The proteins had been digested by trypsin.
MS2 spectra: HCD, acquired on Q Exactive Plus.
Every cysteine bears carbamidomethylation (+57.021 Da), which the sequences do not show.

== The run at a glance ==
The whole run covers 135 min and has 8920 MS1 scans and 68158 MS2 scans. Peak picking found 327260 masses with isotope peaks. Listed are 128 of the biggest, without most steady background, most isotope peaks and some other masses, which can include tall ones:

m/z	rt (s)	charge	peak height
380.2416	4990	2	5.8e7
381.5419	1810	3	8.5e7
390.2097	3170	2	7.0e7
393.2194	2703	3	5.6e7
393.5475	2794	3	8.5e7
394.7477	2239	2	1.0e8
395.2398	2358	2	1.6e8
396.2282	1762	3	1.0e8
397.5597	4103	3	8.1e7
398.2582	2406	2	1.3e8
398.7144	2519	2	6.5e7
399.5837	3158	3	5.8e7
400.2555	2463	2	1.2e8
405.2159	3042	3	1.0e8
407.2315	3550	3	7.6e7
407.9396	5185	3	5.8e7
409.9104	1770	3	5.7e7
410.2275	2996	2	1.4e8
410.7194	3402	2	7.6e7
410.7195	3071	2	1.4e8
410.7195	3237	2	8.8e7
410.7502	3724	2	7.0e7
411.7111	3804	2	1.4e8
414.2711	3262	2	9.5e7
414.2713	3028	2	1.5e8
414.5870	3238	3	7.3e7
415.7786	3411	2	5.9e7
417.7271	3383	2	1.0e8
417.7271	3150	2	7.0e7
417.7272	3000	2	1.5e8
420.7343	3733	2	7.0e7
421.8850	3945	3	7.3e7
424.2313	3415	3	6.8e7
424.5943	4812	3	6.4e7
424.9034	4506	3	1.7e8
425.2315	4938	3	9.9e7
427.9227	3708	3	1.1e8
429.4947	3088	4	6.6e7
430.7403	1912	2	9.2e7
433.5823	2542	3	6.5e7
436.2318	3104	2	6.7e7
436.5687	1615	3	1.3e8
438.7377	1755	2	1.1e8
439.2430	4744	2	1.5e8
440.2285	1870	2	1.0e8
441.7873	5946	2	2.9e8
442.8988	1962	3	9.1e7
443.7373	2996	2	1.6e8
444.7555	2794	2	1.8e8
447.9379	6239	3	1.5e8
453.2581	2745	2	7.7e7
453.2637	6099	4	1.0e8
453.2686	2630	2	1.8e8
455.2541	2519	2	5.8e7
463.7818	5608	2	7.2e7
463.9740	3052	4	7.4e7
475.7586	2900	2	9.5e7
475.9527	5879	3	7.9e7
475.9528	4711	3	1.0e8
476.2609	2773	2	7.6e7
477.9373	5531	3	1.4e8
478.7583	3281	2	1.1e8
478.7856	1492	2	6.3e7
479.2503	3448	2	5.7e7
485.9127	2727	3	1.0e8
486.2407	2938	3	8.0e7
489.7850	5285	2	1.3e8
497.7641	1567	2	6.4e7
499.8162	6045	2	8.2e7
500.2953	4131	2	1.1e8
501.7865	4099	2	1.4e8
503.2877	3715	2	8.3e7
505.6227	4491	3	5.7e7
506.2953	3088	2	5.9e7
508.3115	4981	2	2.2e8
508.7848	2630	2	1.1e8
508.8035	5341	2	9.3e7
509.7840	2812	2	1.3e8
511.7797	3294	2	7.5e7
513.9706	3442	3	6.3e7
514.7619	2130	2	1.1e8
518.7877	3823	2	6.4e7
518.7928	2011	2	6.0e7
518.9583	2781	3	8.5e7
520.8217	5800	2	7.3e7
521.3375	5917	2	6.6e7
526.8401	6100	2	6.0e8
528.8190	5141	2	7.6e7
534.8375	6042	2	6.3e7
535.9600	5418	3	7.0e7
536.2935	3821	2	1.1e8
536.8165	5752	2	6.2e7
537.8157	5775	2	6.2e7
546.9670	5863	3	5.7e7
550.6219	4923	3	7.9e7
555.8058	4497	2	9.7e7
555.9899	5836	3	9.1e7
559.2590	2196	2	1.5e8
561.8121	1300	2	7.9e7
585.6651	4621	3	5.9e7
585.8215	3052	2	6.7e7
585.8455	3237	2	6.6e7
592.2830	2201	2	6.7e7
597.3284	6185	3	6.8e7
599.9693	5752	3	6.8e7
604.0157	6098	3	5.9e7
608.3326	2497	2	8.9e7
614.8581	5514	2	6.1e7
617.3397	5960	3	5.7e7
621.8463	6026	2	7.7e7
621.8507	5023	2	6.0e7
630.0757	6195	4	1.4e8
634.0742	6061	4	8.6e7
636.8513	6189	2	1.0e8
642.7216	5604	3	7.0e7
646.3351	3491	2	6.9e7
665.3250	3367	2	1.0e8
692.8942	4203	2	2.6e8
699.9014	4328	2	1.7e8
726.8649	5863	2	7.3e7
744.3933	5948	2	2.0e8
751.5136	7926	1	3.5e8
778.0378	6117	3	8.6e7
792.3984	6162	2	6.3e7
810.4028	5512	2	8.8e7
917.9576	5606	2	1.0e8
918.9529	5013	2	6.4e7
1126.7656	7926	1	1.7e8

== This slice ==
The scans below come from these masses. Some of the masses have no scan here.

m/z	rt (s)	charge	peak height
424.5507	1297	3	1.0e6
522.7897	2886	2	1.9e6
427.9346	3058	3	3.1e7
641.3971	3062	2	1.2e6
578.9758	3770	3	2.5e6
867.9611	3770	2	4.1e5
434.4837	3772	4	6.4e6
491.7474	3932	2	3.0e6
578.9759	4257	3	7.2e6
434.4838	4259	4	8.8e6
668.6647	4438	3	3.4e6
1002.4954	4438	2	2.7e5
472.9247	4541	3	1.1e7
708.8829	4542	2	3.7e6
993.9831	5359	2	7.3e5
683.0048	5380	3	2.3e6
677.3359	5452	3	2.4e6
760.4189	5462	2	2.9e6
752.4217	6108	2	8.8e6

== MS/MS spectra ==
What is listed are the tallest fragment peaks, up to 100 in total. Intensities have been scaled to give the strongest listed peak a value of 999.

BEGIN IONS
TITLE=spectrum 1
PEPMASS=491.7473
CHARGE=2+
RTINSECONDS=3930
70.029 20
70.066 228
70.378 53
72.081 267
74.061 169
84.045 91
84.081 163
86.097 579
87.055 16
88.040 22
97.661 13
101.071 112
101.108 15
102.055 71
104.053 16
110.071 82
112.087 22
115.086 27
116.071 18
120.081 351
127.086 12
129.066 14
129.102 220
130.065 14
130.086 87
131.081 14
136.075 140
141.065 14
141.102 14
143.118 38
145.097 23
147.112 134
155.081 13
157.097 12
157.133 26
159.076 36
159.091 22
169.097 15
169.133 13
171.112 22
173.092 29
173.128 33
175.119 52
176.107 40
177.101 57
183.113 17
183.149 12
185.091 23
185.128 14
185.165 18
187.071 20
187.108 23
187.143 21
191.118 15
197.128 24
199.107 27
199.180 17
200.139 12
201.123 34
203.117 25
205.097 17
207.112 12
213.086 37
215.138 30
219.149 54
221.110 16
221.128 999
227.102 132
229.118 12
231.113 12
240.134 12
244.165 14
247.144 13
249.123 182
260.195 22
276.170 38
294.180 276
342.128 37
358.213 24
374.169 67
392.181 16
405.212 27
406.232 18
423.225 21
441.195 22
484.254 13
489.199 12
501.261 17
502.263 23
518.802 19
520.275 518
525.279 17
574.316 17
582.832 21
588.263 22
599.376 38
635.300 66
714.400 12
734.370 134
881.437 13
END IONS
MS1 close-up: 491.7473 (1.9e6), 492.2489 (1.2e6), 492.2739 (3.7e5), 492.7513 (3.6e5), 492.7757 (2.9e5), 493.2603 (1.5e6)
Sequences that fit:
* TFVDPEFK, 0.99
Fragment ions: 221.13: a2, 520.28: y4, 120.08: F immonium, 294.18: y2, 72.08: V immonium, 70.07: P immonium, 129.10: y1-H2O, 249.12: b2, 74.06: a1, 84.08: K-NH3 immonium, 734.37: y6, 147.11: y1, 227.10: internal PE, 84.05: E-H2O immonium, 130.09: y1-NH3, 102.06: E immonium, 374.17: internal PEF, 635.30: y5, 219.15: internal FV-CO, 276.17: y2-H2O, 342.13: internal DPE, 213.09: internal DP, 405.21: y3-H2O, 199.11: internal PE-CO, 185.09: internal DP-CO, 502.26: y4-H2O, 441.20: internal VDPE, 88.04: D immonium, 423.23: y3, 101.11: K immonium, 247.14: internal FV, 881.44: y7, 231.11: b2-H2O, 489.20: internal DPEF

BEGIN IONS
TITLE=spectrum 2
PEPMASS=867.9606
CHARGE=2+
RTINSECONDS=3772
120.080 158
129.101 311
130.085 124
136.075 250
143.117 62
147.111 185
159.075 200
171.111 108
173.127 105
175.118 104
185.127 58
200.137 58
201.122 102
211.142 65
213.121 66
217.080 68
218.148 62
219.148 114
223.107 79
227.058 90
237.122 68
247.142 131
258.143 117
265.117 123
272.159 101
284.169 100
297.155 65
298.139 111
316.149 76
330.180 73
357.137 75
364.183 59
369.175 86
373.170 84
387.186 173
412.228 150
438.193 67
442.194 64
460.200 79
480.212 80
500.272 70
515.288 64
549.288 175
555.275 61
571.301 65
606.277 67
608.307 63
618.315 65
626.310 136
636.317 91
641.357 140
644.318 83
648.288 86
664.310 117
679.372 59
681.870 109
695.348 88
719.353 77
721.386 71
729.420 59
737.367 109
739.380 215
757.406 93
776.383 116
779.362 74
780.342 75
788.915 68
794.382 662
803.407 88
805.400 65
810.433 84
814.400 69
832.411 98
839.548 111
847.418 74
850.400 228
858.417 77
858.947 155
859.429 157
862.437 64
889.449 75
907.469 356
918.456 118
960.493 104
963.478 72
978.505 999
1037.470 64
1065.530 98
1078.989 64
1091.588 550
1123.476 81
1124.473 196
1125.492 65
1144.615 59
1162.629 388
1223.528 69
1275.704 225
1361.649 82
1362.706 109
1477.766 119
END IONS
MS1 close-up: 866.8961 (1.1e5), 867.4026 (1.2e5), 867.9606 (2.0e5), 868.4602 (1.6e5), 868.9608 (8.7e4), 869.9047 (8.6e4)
Sequences that fit:
* TGVDSLAIAIGTSHGAHK, 0.99
Fragment ions: 978.51: y10, 794.38: y8, 1091.59: y11, 1162.63: y12, 907.47: y9, 129.10: y1-H2O, 1275.70: y13, 739.38: y15^2, 159.08: b2, 147.11: y1, 549.29: y5, 387.19: internal DSLA, 859.43: p-NH3^2, 858.95: p-H2O^2, 412.23: y4, 626.31: b7-H2O, 130.09: y1-NH3, 1477.77: y15, 258.14: b3, 776.38: y8-H2O, 298.14: internal DSL-H2O, 737.37: y7, 681.87: y14^2, 1362.71: b15-H2O, 171.11: internal IG, 173.13: internal SL-CO, 960.49: y10-H2O, 201.12: internal SL, 272.16: internal SLA, 284.17: y2, 757.41: b8, 636.32: y6, 810.43: b9-H2O, 373.17: b4, 644.32: b7, 460.20: b5, 719.35: y7-H2O, 316.15: internal DSL, 889.45: y9-H2O, 788.92: y16^2, 618.32: y6-H2O, 442.19: b5-H2O, 143.12: internal IG-CO, 555.28: b6-H2O, 1144.62: y12-H2O, 185.13: internal LA

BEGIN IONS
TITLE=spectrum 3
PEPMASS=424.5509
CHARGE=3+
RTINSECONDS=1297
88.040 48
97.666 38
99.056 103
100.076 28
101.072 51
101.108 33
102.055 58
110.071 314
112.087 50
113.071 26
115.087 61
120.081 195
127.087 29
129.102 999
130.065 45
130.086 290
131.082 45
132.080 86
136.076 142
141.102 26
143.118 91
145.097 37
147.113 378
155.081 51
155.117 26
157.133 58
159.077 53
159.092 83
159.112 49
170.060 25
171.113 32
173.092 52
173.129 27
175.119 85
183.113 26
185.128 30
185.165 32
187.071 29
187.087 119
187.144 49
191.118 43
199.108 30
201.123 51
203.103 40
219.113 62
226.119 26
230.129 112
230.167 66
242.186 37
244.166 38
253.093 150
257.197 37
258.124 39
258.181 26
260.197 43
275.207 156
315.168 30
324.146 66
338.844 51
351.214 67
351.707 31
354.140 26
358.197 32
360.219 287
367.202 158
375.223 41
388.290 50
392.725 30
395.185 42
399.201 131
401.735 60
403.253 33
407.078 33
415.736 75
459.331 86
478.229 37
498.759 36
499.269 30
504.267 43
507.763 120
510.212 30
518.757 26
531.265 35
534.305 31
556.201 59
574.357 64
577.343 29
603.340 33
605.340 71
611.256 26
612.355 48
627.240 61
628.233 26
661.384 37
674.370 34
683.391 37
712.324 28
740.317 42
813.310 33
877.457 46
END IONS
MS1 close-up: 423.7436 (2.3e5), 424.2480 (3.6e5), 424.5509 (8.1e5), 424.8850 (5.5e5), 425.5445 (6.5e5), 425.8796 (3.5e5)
Sequences that fit:
* AWHDTSDAIKK, 0.99
Fragment ions: 129.10: y1-H2O, 147.11: y1, 110.07: H immonium, 130.09: y1-NH3, 275.21: y2, 507.76: y9^2, 230.13: a2, 459.33: y4, 159.09: W immonium, 230.17: y4^2, 574.36: y5, 338.84: y9^3, 388.29: y3, 88.04: D immonium, 877.46: y8, 395.19: b3, 258.12: b2, 661.38: y6, 257.20: y2-H2O, 498.76: y9-H2O^2, 101.11: K immonium, 813.31: b7, 510.21: b4, 258.18: y2-NH3, 354.14: internal HDT, 611.26: b5

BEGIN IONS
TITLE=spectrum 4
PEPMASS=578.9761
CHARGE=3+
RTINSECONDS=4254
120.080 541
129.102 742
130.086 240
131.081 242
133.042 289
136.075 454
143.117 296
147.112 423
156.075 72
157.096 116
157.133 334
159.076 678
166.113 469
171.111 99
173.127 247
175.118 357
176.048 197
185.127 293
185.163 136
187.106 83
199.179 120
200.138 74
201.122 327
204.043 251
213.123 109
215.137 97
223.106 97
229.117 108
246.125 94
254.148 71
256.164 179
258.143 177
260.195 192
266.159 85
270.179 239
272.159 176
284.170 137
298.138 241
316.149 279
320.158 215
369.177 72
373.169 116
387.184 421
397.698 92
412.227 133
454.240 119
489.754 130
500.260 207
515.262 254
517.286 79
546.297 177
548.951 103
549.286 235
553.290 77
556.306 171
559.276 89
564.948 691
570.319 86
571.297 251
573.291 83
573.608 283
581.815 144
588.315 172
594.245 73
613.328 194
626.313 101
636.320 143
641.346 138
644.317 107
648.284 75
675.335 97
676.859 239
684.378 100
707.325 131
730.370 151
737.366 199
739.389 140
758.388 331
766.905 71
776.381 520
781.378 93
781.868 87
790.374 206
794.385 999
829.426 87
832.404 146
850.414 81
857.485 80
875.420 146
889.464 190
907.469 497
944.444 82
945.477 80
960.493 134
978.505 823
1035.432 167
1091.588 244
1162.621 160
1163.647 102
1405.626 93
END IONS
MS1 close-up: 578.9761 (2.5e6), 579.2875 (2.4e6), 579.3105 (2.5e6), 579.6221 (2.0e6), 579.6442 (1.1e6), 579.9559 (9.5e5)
The same neutral mass as scan 2, in a different charge state, but 8 min later. Recurring here: scan 2's y6, y7, y8, y9, y10, y11, y12 and y15^2.
Sequences that fit:
* TGVDSLAIAIGTSHGAHK, 0.99
Fragment ions: 794.39: y8, 978.51: y10, 129.10: y1-H2O, 159.08: b2, 776.38: y8-H2O, 907.47: y9, 147.11: y1, 387.18: internal DSLA, 316.15: internal DSL, 1091.59: y11, 131.08: a2, 298.14: internal DSL-H2O, 130.09: y1-NH3, 549.29: y5, 737.37: y7, 889.46: y9-H2O, 256.16: internal AIA, 258.14: b3, 546.30: y11^2, 272.16: internal SLA, 1162.62: y12, 581.82: y12^2, 636.32: y6, 739.39: y15^2, 284.17: y2, 960.49: y10-H2O, 412.23: y4, 489.75: y10^2, 454.24: y9^2, 373.17: b4, 644.32: b7, 626.31: b7-H2O, 397.70: y8^2, 266.16: y2-H2O, 254.15: internal SLA-H2O

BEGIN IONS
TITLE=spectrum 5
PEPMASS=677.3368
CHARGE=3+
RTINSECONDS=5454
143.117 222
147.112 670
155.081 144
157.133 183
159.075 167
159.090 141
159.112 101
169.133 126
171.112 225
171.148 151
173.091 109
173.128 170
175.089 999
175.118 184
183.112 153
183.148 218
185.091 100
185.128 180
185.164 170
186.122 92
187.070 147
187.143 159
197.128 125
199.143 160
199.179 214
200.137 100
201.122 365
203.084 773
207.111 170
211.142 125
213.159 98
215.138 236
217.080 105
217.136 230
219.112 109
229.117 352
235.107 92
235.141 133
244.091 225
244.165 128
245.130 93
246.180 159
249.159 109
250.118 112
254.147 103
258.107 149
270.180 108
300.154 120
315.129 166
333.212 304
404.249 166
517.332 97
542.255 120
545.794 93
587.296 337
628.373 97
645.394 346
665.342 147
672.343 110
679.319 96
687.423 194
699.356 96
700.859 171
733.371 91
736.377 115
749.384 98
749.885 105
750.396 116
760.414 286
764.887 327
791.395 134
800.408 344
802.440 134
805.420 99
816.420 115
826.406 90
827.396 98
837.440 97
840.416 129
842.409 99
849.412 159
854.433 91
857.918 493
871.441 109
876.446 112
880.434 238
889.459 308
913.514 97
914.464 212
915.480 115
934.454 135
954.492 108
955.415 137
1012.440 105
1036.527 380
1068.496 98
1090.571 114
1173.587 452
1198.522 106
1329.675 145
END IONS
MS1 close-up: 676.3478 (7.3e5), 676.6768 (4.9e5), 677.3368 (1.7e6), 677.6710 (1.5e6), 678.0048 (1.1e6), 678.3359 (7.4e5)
Sequences that fit:
* AMIDAGAAGVHFEDQLASVK, 0.99
Fragment ions: 175.09: a2, 203.08: b2, 147.11: y1, 857.92: y17^2, 1173.59: y10, 1036.53: y9, 201.12: internal ID-CO, 229.12: internal ID, 645.39: y6, 800.41: y16^2, 587.30: y10^2, 764.89: y15^2, 889.46: y8, 333.21: y3, 760.41: y7, 217.14: internal MI-CO, 244.09: internal DQ, 914.46: y18^2, 157.13: internal LA-CO, 185.13: internal LA, 700.86: y13^2, 159.08: internal AS, 404.25: y4, 315.13: internal DAGA, 246.18: y2, 665.34: y12^2, 187.07: internal DA, 1329.68: y12, 791.40: y16-H2O^2, 300.15: internal IDA, 736.38: y14^2, 871.44: y8-H2O, 517.33: y5, 245.13: internal MI

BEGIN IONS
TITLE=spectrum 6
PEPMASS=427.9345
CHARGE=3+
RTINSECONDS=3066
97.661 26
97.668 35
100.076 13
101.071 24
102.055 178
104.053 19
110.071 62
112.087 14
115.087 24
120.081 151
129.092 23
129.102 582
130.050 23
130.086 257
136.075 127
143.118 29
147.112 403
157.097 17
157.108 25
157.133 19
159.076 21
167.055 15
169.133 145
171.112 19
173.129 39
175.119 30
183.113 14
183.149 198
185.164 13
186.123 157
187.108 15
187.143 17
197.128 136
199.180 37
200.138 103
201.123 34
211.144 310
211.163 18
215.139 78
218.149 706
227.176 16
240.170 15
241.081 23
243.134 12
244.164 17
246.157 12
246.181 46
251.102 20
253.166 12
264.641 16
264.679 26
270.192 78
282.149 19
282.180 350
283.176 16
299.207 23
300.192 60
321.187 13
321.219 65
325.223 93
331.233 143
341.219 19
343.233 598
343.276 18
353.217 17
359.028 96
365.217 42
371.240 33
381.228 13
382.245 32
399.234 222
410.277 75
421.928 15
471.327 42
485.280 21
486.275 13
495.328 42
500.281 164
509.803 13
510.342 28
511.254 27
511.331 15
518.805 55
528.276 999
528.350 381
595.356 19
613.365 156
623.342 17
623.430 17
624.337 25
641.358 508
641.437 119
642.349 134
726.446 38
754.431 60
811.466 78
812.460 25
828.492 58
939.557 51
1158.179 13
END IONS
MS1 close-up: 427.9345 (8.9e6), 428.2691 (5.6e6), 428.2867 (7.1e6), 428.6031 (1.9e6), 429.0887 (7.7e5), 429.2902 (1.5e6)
Sequences that fit:
* RLEELLGKPVK, 0.99
Fragment ions: 528.28: b4, 343.23: y3, 129.10: y1-H2O, 641.36: b5, 147.11: y1, 528.35: y5, 130.09: y1-NH3, 399.23: b3, 102.06: E immonium, 500.28: a4, 186.12: internal GK, 613.37: a5, 169.13: internal PV-CO, 197.13: internal PV, 641.44: y6, 325.22: y3-H2O, 270.19: b2, 215.14: internal LE-CO, 811.47: b7, 321.22: y6^2, 754.43: b6, 518.81: b9^2, 939.56: b8, 246.18: y2, 471.33: y4, 726.45: a6, 199.18: internal LL-CO, 371.24: a3, 382.25: internal GKPV, 143.12: internal LG-CO, 511.25: b4-NH3, 264.68: y5^2, 624.34: b5-NH3, 299.21: internal LGK, 171.11: internal LG, 623.34: b5-H2O, 283.18: internal GKP, 227.18: internal LL, 264.64: b4^2, 511.33: y5-NH3, 421.93: p-H2O^3, 112.09: R-NH3 immonium, 509.80: b9-H2O^2, 381.23: b3-H2O, 321.19: b5^2, 243.13: internal LE, 253.17: b2-NH3

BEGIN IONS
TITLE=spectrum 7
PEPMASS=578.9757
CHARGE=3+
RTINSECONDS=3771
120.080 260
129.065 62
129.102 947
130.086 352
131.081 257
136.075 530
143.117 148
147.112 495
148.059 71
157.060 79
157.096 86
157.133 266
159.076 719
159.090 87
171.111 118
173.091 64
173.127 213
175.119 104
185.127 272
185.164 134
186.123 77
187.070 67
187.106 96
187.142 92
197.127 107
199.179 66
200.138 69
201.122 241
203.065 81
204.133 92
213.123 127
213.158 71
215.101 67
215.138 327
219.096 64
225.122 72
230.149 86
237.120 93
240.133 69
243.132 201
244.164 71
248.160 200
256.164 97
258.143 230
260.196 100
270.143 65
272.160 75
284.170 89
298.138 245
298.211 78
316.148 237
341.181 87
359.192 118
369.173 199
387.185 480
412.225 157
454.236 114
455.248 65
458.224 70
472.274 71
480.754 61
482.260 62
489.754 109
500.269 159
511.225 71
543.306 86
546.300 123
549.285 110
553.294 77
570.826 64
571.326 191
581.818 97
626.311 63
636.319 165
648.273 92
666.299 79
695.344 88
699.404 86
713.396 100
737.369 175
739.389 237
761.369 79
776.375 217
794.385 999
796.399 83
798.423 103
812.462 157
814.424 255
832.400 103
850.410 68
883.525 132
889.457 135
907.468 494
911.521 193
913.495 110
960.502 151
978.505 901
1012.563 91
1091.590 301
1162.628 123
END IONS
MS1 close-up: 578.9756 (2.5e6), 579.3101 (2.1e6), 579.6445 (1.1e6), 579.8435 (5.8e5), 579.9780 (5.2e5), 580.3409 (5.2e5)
Same precursor as scan 4, but 8 min earlier. Recurring here: that scan's y9^2, y10, y10^2, y11, y11^2, y12, y12^2 and y15^2.
Sequences that fit:
* TGVDSLAIAIGTSHGAHK, 0.99
Fragment ions: 794.39: y8, 129.10: y1-H2O, 978.51: y10, 159.08: b2, 147.11: y1, 907.47: y9, 387.19: internal DSLA, 130.09: y1-NH3, 1091.59: y11, 185.13: internal LA, 157.13: internal LA-CO, 131.08: a2, 298.14: internal DSL-H2O, 201.12: internal SL, 739.39: y15^2, 316.15: internal DSL, 258.14: b3, 776.38: y8-H2O, 173.13: internal SL-CO, 737.37: y7, 636.32: y6, 412.23: y4, 960.50: y10-H2O, 143.12: internal IG-CO, 889.46: y9-H2O, 1162.63: y12, 546.30: y11^2, 171.11: internal IG, 359.19: internal IGTS, 454.24: y9^2, 549.29: y5, 489.75: y10^2, 581.82: y12^2, 256.16: internal AIA, 187.11: internal VD-CO, 284.17: y2, 230.15: a3, 157.10: internal GV, 203.07: internal DS, 298.21: internal LAI, 272.16: internal SLA, 240.13: b3-H2O, 215.10: internal VD, 626.31: b7-H2O, 129.07: internal GA, 480.75: y10-H2O^2

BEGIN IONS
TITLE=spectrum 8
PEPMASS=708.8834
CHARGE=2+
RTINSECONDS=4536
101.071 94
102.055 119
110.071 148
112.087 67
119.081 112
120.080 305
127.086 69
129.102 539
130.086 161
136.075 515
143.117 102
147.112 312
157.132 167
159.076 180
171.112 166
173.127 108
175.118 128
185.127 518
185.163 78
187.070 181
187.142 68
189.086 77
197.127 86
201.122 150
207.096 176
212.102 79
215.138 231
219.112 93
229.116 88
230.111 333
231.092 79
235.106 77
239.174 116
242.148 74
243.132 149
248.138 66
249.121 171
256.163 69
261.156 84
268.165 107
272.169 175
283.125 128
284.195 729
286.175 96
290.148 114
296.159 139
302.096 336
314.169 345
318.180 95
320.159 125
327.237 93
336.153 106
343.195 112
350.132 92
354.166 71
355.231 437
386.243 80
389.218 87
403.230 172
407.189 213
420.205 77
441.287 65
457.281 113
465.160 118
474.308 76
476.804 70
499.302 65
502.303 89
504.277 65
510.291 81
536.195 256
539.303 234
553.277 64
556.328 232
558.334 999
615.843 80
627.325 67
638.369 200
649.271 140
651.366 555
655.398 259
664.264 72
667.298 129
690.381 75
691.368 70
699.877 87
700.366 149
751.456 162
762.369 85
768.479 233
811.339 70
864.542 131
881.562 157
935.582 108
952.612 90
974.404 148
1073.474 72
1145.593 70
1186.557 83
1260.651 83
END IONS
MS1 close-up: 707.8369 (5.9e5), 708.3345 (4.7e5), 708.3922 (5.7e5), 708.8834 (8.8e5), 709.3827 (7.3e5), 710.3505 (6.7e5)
Sequences that fit:
* DADYALLVGARPR, 0.99
Fragment ions: 558.33: y10^2, 651.37: y12^2, 136.08: Y immonium, 302.10: b3, 655.40: y6, 536.20: b5, 539.30: y5-NH3, 768.48: y7, 556.33: y5, 638.37: y6-NH3, 187.07: b2, 159.08: a2, 272.17: y2, 751.46: y7-NH3, 881.56: y8, 700.37: p-NH3^2, 649.27: b6, 864.54: y8-NH3, 175.12: y1, 465.16: b4, 935.58: y9-NH3, 350.13: internal ADY, 699.88: p-H2O^2, 762.37: b7, 615.84: y11^2, 476.80: y9^2, 1145.59: b11, 112.09: R-NH3 immonium, 441.29: y8^2, 499.30: y4

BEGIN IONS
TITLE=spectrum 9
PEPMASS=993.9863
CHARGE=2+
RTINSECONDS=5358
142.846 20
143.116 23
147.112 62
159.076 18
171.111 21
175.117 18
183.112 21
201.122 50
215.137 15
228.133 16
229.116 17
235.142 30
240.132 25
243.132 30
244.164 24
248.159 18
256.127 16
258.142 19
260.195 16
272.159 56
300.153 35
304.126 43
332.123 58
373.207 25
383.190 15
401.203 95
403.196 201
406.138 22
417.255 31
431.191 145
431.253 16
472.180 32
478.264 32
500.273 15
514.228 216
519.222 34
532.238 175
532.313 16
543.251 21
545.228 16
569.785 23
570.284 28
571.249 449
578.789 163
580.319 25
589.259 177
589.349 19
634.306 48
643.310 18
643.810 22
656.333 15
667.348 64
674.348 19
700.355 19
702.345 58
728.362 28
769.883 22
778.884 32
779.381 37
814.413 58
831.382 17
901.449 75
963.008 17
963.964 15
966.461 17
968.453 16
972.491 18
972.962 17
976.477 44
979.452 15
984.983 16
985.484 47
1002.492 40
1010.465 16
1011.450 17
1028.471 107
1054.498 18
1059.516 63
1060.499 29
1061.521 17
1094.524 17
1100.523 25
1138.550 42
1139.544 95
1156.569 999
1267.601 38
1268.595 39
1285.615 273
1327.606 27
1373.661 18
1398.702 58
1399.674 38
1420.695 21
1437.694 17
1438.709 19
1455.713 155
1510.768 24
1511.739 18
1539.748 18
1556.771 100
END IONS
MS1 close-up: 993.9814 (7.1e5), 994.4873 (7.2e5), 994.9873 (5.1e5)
Sequences that fit:
* (pyro)-QGYVTGLEPGTSFSYNRK, 0.99
Fragment ions: 1156.57: y10, 571.25: b6-H2O, 1285.62: y11, 514.23: b5-H2O, 403.20: a4, 589.26: b6, 532.24: b5, 578.79: y10^2, 1455.71: y13, 431.19: b4, 1556.77: y14, 401.20: internal TGLE, 1139.54: y10-NH3, 901.45: y7, 667.35: y5, 1059.52: y9, 147.11: y1, 702.35: b7, 332.12: b3, 814.41: y6, 1398.70: y12, 272.16: internal TGL, 201.12: internal VT, 634.31: y11-H2O^2, 304.13: a3, 1138.55: y10-H2O, 1002.49: y8, 1268.60: y11-NH3, 1267.60: y11-H2O, 779.38: y14^2 iso1, 300.15: internal GLE, 778.88: y14^2, 417.26: y3, 243.13: internal LE, 728.36: y13^2, 570.28: y10-H2O^2 iso1, 580.32: y4, 240.13: internal VTG-H2O, 569.79: y10-H2O^2, 143.12: internal GL-CO, 643.81: y11^2 iso1, 769.88: y14-H2O^2, 171.11: internal GL, 183.11: internal VT-H2O, 258.14: internal VTG, 674.35: a7, 1438.71: y13-H2O iso1, 1539.75: y14-NH3, 159.08: internal TG, 643.31: y11^2, 831.38: b8, 1437.69: y13-H2O, 984.98: p-H2O^2, 256.13: internal PGT, 215.14: internal LE-CO

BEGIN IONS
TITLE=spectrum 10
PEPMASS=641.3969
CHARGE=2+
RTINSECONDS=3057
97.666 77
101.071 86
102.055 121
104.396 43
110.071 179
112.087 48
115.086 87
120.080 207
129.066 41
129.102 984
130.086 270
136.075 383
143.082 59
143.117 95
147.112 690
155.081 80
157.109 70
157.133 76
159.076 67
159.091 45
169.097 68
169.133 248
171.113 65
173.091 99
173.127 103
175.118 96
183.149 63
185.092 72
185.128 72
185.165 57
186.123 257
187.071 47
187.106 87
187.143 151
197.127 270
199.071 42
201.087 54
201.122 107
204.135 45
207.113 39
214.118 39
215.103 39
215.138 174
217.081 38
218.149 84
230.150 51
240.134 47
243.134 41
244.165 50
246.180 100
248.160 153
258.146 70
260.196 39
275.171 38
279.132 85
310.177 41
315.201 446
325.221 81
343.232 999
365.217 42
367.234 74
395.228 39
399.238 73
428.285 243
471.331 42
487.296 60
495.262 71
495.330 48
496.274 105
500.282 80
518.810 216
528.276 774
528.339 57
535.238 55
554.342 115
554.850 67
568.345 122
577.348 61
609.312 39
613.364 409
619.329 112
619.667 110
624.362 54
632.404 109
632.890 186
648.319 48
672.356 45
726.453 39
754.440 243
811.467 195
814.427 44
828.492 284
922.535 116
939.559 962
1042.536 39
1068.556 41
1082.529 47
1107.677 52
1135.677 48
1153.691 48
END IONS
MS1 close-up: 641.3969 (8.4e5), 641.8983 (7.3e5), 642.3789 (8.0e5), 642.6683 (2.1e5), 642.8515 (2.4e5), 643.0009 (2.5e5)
The same neutral mass as scan 6, in a different charge state and at about the same time. Recurring here: that scan's b6, b7, b8, b9^2, y1, y2, y3 and y4.
Sequences that fit:
* RLEELLGKPVK, 0.99
Fragment ions: 343.23: y3, 129.10: y1-H2O, 939.56: b8, 528.28: b4, 147.11: y1, 130.09: y1-NH3, 754.44: b6, 518.81: b9^2, 811.47: b7, 632.89: p-NH3^2, 568.35: b10^2, 102.06: E immonium, 922.54: b8-NH3, 554.34: y10-H2O^2, 246.18: y2, 325.22: y3-H2O, 500.28: a4, 399.24: b3, 1107.68: y10-H2O, 1135.68: b10, 112.09: R-NH3 immonium, 471.33: y4, 726.45: a6

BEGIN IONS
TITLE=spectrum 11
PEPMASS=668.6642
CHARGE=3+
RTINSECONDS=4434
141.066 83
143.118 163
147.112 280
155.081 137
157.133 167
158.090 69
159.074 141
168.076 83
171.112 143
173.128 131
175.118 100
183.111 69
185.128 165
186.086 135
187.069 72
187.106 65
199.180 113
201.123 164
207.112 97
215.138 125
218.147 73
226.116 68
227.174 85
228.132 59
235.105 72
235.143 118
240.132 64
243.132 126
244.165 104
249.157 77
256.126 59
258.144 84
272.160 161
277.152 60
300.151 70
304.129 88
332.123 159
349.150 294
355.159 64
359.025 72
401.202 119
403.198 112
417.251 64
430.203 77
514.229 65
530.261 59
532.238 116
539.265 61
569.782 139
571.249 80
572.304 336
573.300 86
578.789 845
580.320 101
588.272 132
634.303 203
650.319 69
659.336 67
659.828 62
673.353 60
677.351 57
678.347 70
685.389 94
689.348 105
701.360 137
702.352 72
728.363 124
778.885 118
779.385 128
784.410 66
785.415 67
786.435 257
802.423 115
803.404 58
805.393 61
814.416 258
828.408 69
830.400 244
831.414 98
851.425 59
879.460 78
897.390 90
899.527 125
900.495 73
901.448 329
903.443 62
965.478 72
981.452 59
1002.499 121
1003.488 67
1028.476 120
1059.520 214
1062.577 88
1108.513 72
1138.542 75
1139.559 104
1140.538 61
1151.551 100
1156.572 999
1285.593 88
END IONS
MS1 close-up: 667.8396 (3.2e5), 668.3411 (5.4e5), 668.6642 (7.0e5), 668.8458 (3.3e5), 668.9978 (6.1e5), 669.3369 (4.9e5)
Relative to scan 9, this peptide measures about 17.01 Da heavier. The peaks in common include scan 9's y4, y6, y7, y9, y10, y10^2, y13^2 and y14^2.
Sequences that fit:
* QGYVTGLEPGTSFSYNRK, 0.99
Fragment ions: 1156.57: y10, 578.79: y10^2, 901.45: y7, 349.15: b3, 147.11: y1, 814.42: y6, 830.40: b8-H2O, 1059.52: y9, 634.30: y11-H2O^2, 201.12: internal VT, 143.12: internal GL-CO, 272.16: internal TGL, 332.12: b3-NH3, 171.11: internal GL, 159.07: internal TG, 569.78: y10-H2O^2, 155.08: internal PG, 701.36: b7-H2O, 186.09: b2, 588.27: b6-H2O, 173.13: internal VT-CO, 779.39: y14^2 iso1, 243.13: internal LE, 215.14: internal LE-CO, 728.36: y13^2, 401.20: internal TGLE, 778.89: y14^2, 532.24: b5-NH3, 580.32: y4, 207.11: internal SF-CO, 258.14: internal VTG, 168.08: b2-H2O, 141.07: internal TG-H2O, 430.20: b4-H2O, 235.11: internal SF, 650.32: y5-NH3, 158.09: a2, 183.11: internal VT-H2O, 240.13: internal VTG-H2O, 417.25: y3, 530.26: y9^2, 256.13: internal PGT

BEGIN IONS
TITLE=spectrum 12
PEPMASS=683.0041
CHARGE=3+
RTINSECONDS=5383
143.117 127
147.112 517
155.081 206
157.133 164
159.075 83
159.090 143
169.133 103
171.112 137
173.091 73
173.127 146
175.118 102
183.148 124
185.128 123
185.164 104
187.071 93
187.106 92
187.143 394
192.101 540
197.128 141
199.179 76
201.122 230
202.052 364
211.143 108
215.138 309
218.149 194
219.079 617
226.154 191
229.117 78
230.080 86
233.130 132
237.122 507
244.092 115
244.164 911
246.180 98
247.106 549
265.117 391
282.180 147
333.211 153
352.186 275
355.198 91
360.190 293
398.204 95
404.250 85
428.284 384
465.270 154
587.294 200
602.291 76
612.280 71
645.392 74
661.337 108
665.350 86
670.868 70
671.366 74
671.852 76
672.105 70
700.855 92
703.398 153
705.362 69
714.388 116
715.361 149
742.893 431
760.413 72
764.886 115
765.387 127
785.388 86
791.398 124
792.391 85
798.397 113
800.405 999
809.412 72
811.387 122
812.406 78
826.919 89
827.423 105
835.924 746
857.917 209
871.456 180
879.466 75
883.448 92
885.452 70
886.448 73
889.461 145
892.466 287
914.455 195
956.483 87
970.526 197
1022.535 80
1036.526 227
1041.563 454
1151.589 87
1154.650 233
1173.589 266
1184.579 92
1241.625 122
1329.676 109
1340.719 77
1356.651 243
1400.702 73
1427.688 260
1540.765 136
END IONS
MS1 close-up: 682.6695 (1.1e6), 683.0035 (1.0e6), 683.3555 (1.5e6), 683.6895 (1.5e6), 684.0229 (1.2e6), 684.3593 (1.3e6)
Sequences that fit:
* AM(ox)IDAGAAGVHFEDQLASVK isolated at M+1, 0.99
Fragment ions: 800.41: y16^2, 219.08: b2, 147.11: y1, 1173.59: y10, 1036.53: y9, 857.92: y17^2, 155.08: b2-CH4SO, 587.29: y10^2, 914.46: y18^2, 871.46: y8-H2O, 333.21: y3, 889.46: y8, 765.39: y15^2 iso1, 791.40: y16-H2O^2, 244.09: internal DAG, 764.89: y15^2, 1329.68: y12, 661.34: p-CH4SO^3, 246.18: y2, 700.86: y13^2, 665.35: y12^2, 404.25: y4, 645.39: y6, 1400.70: y13, 760.41: y7, 809.41: b10-CH4SO

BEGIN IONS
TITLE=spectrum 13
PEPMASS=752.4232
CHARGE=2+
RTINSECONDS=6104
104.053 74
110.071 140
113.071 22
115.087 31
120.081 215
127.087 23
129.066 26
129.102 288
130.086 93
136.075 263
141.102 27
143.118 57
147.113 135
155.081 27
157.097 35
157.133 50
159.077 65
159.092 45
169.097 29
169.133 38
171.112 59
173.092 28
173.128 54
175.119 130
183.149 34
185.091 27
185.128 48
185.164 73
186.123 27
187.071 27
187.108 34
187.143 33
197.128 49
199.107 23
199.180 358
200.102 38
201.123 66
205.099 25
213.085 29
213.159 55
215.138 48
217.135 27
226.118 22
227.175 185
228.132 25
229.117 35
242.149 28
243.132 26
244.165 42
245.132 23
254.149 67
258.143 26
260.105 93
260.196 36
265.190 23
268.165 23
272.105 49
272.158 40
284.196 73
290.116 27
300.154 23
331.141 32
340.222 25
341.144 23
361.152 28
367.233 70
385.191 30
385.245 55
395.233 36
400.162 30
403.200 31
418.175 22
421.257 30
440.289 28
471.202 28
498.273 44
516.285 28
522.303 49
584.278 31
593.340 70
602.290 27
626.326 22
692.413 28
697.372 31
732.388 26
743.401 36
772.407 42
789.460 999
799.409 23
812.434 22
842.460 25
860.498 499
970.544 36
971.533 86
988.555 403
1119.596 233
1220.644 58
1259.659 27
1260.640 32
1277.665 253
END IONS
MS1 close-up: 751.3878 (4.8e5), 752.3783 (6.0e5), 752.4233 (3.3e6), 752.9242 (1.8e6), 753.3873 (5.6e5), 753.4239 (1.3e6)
Sequences that fit:
* LLGTMQAPVATFVR, 0.99
Fragment ions: 789.46: y7, 860.50: y8, 988.56: y9, 199.18: a2, 1277.67: y12, 1119.60: y10, 120.08: F immonium, 227.18: b2, 175.12: y1, 260.11: internal MQ, 971.53: y9-NH3, 104.05: M immonium, 284.20: b3, 593.34: y5, 367.23: b4-H2O, 254.15: internal LGT-H2O, 159.08: internal GT, 171.11: internal LG, 1220.64: y11, 143.12: internal LG-CO, 385.25: b4, 522.30: y4, 272.11: internal GTM-H2O, 197.13: internal PV, 498.27: b5-H2O, 272.16: internal LGT, 169.13: internal PV-CO, 200.10: internal QA, 395.23: y7^2, 970.54: y9-H2O, 1260.64: y12-NH3, 331.14: internal MQA, 403.20: internal LGTM, 697.37: b7-H2O, 421.26: y3, 169.10: internal AP, 361.15: internal TMQ, 516.29: b5, 173.09: internal AT, 692.41: y6, 141.10: internal AP-CO, 155.08: internal AT-H2O, 290.12: internal GTM, 1259.66: y12-H2O, 268.17: internal APV, 418.18: internal GTMQ, 626.33: b6-H2O, 812.43: b8

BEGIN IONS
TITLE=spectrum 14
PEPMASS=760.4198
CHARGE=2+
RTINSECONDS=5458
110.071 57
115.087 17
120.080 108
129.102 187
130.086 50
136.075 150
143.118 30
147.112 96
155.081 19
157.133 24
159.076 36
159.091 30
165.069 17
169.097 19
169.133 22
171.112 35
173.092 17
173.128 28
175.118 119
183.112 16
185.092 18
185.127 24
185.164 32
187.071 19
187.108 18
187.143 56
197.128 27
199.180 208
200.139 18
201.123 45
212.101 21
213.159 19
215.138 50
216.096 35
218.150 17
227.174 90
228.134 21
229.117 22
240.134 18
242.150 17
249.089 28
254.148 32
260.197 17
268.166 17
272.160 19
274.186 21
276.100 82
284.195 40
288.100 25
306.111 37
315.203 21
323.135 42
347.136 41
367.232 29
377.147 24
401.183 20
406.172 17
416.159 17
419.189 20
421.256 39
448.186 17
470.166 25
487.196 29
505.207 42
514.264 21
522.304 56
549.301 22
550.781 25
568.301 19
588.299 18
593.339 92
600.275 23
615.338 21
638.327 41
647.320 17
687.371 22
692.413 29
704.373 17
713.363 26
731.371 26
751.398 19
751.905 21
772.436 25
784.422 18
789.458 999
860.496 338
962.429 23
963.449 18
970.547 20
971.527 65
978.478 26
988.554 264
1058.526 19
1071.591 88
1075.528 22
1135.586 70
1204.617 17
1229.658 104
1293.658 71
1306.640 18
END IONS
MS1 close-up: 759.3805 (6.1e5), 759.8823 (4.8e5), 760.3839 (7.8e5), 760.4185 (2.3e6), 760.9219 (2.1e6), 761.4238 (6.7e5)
Compared with scan 13, the neutral mass is about 15.99 Da heavier. The peaks in common include scan 13's y1, y3, y4, y5, y6, y7, y8 and y9. Shifted by that mass: that scan's y10 to 1135.59, y12 to 1293.66.
Sequences that fit:
* LLGTM(ox)QAPVATFVR, 0.99
Fragment ions: 789.46: y7, 860.50: y8, 988.55: y9, 199.18: a2, 175.12: y1, 120.08: F immonium, 1229.66: y12-CH4SO, 593.34: y5, 227.17: b2, 1071.59: y10-CH4SO, 276.10: internal M(ox)Q, 1293.66: y12, 1135.59: y10, 971.53: y9-NH3, 522.30: y4, 638.33: y12-H2O^2, 347.14: internal M(ox)QA, 284.20: b3, 421.26: y3, 306.11: internal GTM(ox), 159.08: internal GT, 171.11: internal LG, 254.15: internal LGT-H2O, 143.12: internal LG-CO, 367.23: b4-H2O, 692.41: y6, 249.09: internal TM(ox), 197.13: internal PV, 731.37: b7, 713.36: b7-H2O, 772.44: y7-NH3, 288.10: internal GTM(ox)-H2O, 377.15: internal TM(ox)Q, 169.13: internal PV-CO, 514.26: b5-H2O, 274.19: y2, 751.91: p-NH3^2, 970.55: y9-H2O, 155.08: internal AT-H2O, 568.30: y10^2, 272.16: internal LGT, 169.10: internal AP, 268.17: internal APV, 448.19: internal TM(ox)QA, 173.09: internal AT

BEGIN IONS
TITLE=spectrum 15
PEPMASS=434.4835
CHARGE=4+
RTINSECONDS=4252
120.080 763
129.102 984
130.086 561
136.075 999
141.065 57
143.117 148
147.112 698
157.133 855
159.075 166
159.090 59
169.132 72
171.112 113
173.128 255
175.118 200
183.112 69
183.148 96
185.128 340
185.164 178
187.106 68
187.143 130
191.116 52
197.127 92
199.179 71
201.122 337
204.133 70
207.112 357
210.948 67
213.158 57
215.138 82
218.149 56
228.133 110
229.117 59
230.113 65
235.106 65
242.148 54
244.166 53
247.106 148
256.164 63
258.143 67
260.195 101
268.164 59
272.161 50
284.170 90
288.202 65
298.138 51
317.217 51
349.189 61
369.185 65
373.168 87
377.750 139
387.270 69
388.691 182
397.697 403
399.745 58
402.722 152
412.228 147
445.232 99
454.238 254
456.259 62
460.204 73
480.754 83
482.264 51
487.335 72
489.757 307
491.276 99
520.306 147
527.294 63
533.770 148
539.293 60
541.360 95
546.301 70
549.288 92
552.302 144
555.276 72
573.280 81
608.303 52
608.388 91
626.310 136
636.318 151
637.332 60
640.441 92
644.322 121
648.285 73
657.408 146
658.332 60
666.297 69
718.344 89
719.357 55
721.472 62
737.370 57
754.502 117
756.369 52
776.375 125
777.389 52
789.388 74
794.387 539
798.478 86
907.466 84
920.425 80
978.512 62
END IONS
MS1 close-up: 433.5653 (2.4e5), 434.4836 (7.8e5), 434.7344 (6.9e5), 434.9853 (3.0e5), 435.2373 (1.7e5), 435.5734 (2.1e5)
The same neutral mass as scan 7, at another charge, but 8 min later. The peaks in common include scan 7's y6, y7, y8, y9, y9^2, y10, y10^2 and y11^2.
Sequences that fit:
* TGVDSLAIAIGTSHGAHK, 0.99
Fragment ions: 129.10: y1-H2O, 147.11: y1, 130.09: y1-NH3, 794.39: y8, 397.70: y8^2, 489.76: y10^2, 454.24: y9^2, 388.69: y8-H2O^2, 159.08: b2, 636.32: y6, 412.23: y4, 626.31: b7-H2O, 776.38: y8-H2O, 644.32: b7, 445.23: y9-H2O^2, 549.29: y5, 284.17: y2, 373.17: b4, 907.47: y9, 480.75: y10-H2O^2, 573.28: b6, 460.20: b5, 555.28: b6-H2O, 546.30: y11^2, 258.14: b3, 369.19: y7^2, 256.16: internal AIA, 978.51: y10, 141.07: b2-H2O, 737.37: y7, 719.36: y7-H2O, 242.15: internal AIG, 272.16: internal SLA

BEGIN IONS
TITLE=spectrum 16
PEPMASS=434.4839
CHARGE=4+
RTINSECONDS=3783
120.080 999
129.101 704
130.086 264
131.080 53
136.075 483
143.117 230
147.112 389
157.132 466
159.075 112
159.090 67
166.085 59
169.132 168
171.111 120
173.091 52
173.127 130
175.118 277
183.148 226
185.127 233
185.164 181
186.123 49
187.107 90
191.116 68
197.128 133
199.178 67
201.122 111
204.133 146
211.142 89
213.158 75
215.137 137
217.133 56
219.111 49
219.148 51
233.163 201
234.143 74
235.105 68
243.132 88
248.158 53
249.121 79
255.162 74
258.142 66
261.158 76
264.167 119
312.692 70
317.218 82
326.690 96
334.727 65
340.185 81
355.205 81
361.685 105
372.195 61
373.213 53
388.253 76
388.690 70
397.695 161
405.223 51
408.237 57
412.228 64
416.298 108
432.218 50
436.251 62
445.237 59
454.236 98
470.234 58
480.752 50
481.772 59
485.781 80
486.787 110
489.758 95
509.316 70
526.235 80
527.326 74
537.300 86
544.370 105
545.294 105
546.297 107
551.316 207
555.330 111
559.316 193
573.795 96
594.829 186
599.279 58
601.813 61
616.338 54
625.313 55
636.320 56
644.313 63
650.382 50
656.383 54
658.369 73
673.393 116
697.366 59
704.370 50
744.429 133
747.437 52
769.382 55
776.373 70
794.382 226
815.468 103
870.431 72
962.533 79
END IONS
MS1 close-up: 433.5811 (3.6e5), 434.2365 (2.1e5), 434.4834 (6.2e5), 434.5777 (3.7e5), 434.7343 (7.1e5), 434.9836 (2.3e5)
Same neutral mass as scan 4, at another charge, but 8 min earlier. Recurring here: that scan's y1, y4, y6, y8, y8^2, y9^2, y10^2 and y11^2.
Sequences that fit:
* TGVDSLAIAIGTSHGAHK, 0.99
Fragment ions: 129.10: y1-H2O, 147.11: y1, 130.09: y1-NH3, 794.38: y8, 397.70: y8^2, 159.08: b2, 546.30: y11^2, 545.29: y17^3, 454.24: y9^2, 489.76: y10^2, 537.30: y11-H2O^2, 355.21: y3, 776.37: y8-H2O, 388.69: y8-H2O^2, 258.14: b3, 412.23: y4, 644.31: b7, 445.24: y9-H2O^2, 636.32: y6, 131.08: a2, 480.75: y10-H2O^2

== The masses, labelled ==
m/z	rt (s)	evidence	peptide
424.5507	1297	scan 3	AWHDTSDAIKK
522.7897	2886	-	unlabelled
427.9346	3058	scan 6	RLEELLGKPVK
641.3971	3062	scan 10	RLEELLGKPVK
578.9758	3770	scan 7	TGVDSLAIAIGTSHGAHK
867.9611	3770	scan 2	TGVDSLAIAIGTSHGAHK
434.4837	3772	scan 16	TGVDSLAIAIGTSHGAHK
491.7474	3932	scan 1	TFVDPEFK
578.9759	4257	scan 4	TGVDSLAIAIGTSHGAHK
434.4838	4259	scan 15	TGVDSLAIAIGTSHGAHK
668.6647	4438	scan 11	QGYVTGLEPGTSFSYNRK
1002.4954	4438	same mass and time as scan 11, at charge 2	QGYVTGLEPGTSFSYNRK
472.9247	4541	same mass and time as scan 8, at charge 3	DADYALLVGARPR
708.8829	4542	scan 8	DADYALLVGARPR
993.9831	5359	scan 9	(pyro)-QGYVTGLEPGTSFSYNRK
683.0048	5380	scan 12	AM(ox)IDAGAAGVHFEDQLASVK isolated at M+1
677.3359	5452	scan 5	AMIDAGAAGVHFEDQLASVK
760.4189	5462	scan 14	LLGTM(ox)QAPVATFVR
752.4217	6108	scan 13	LLGTMQAPVATFVR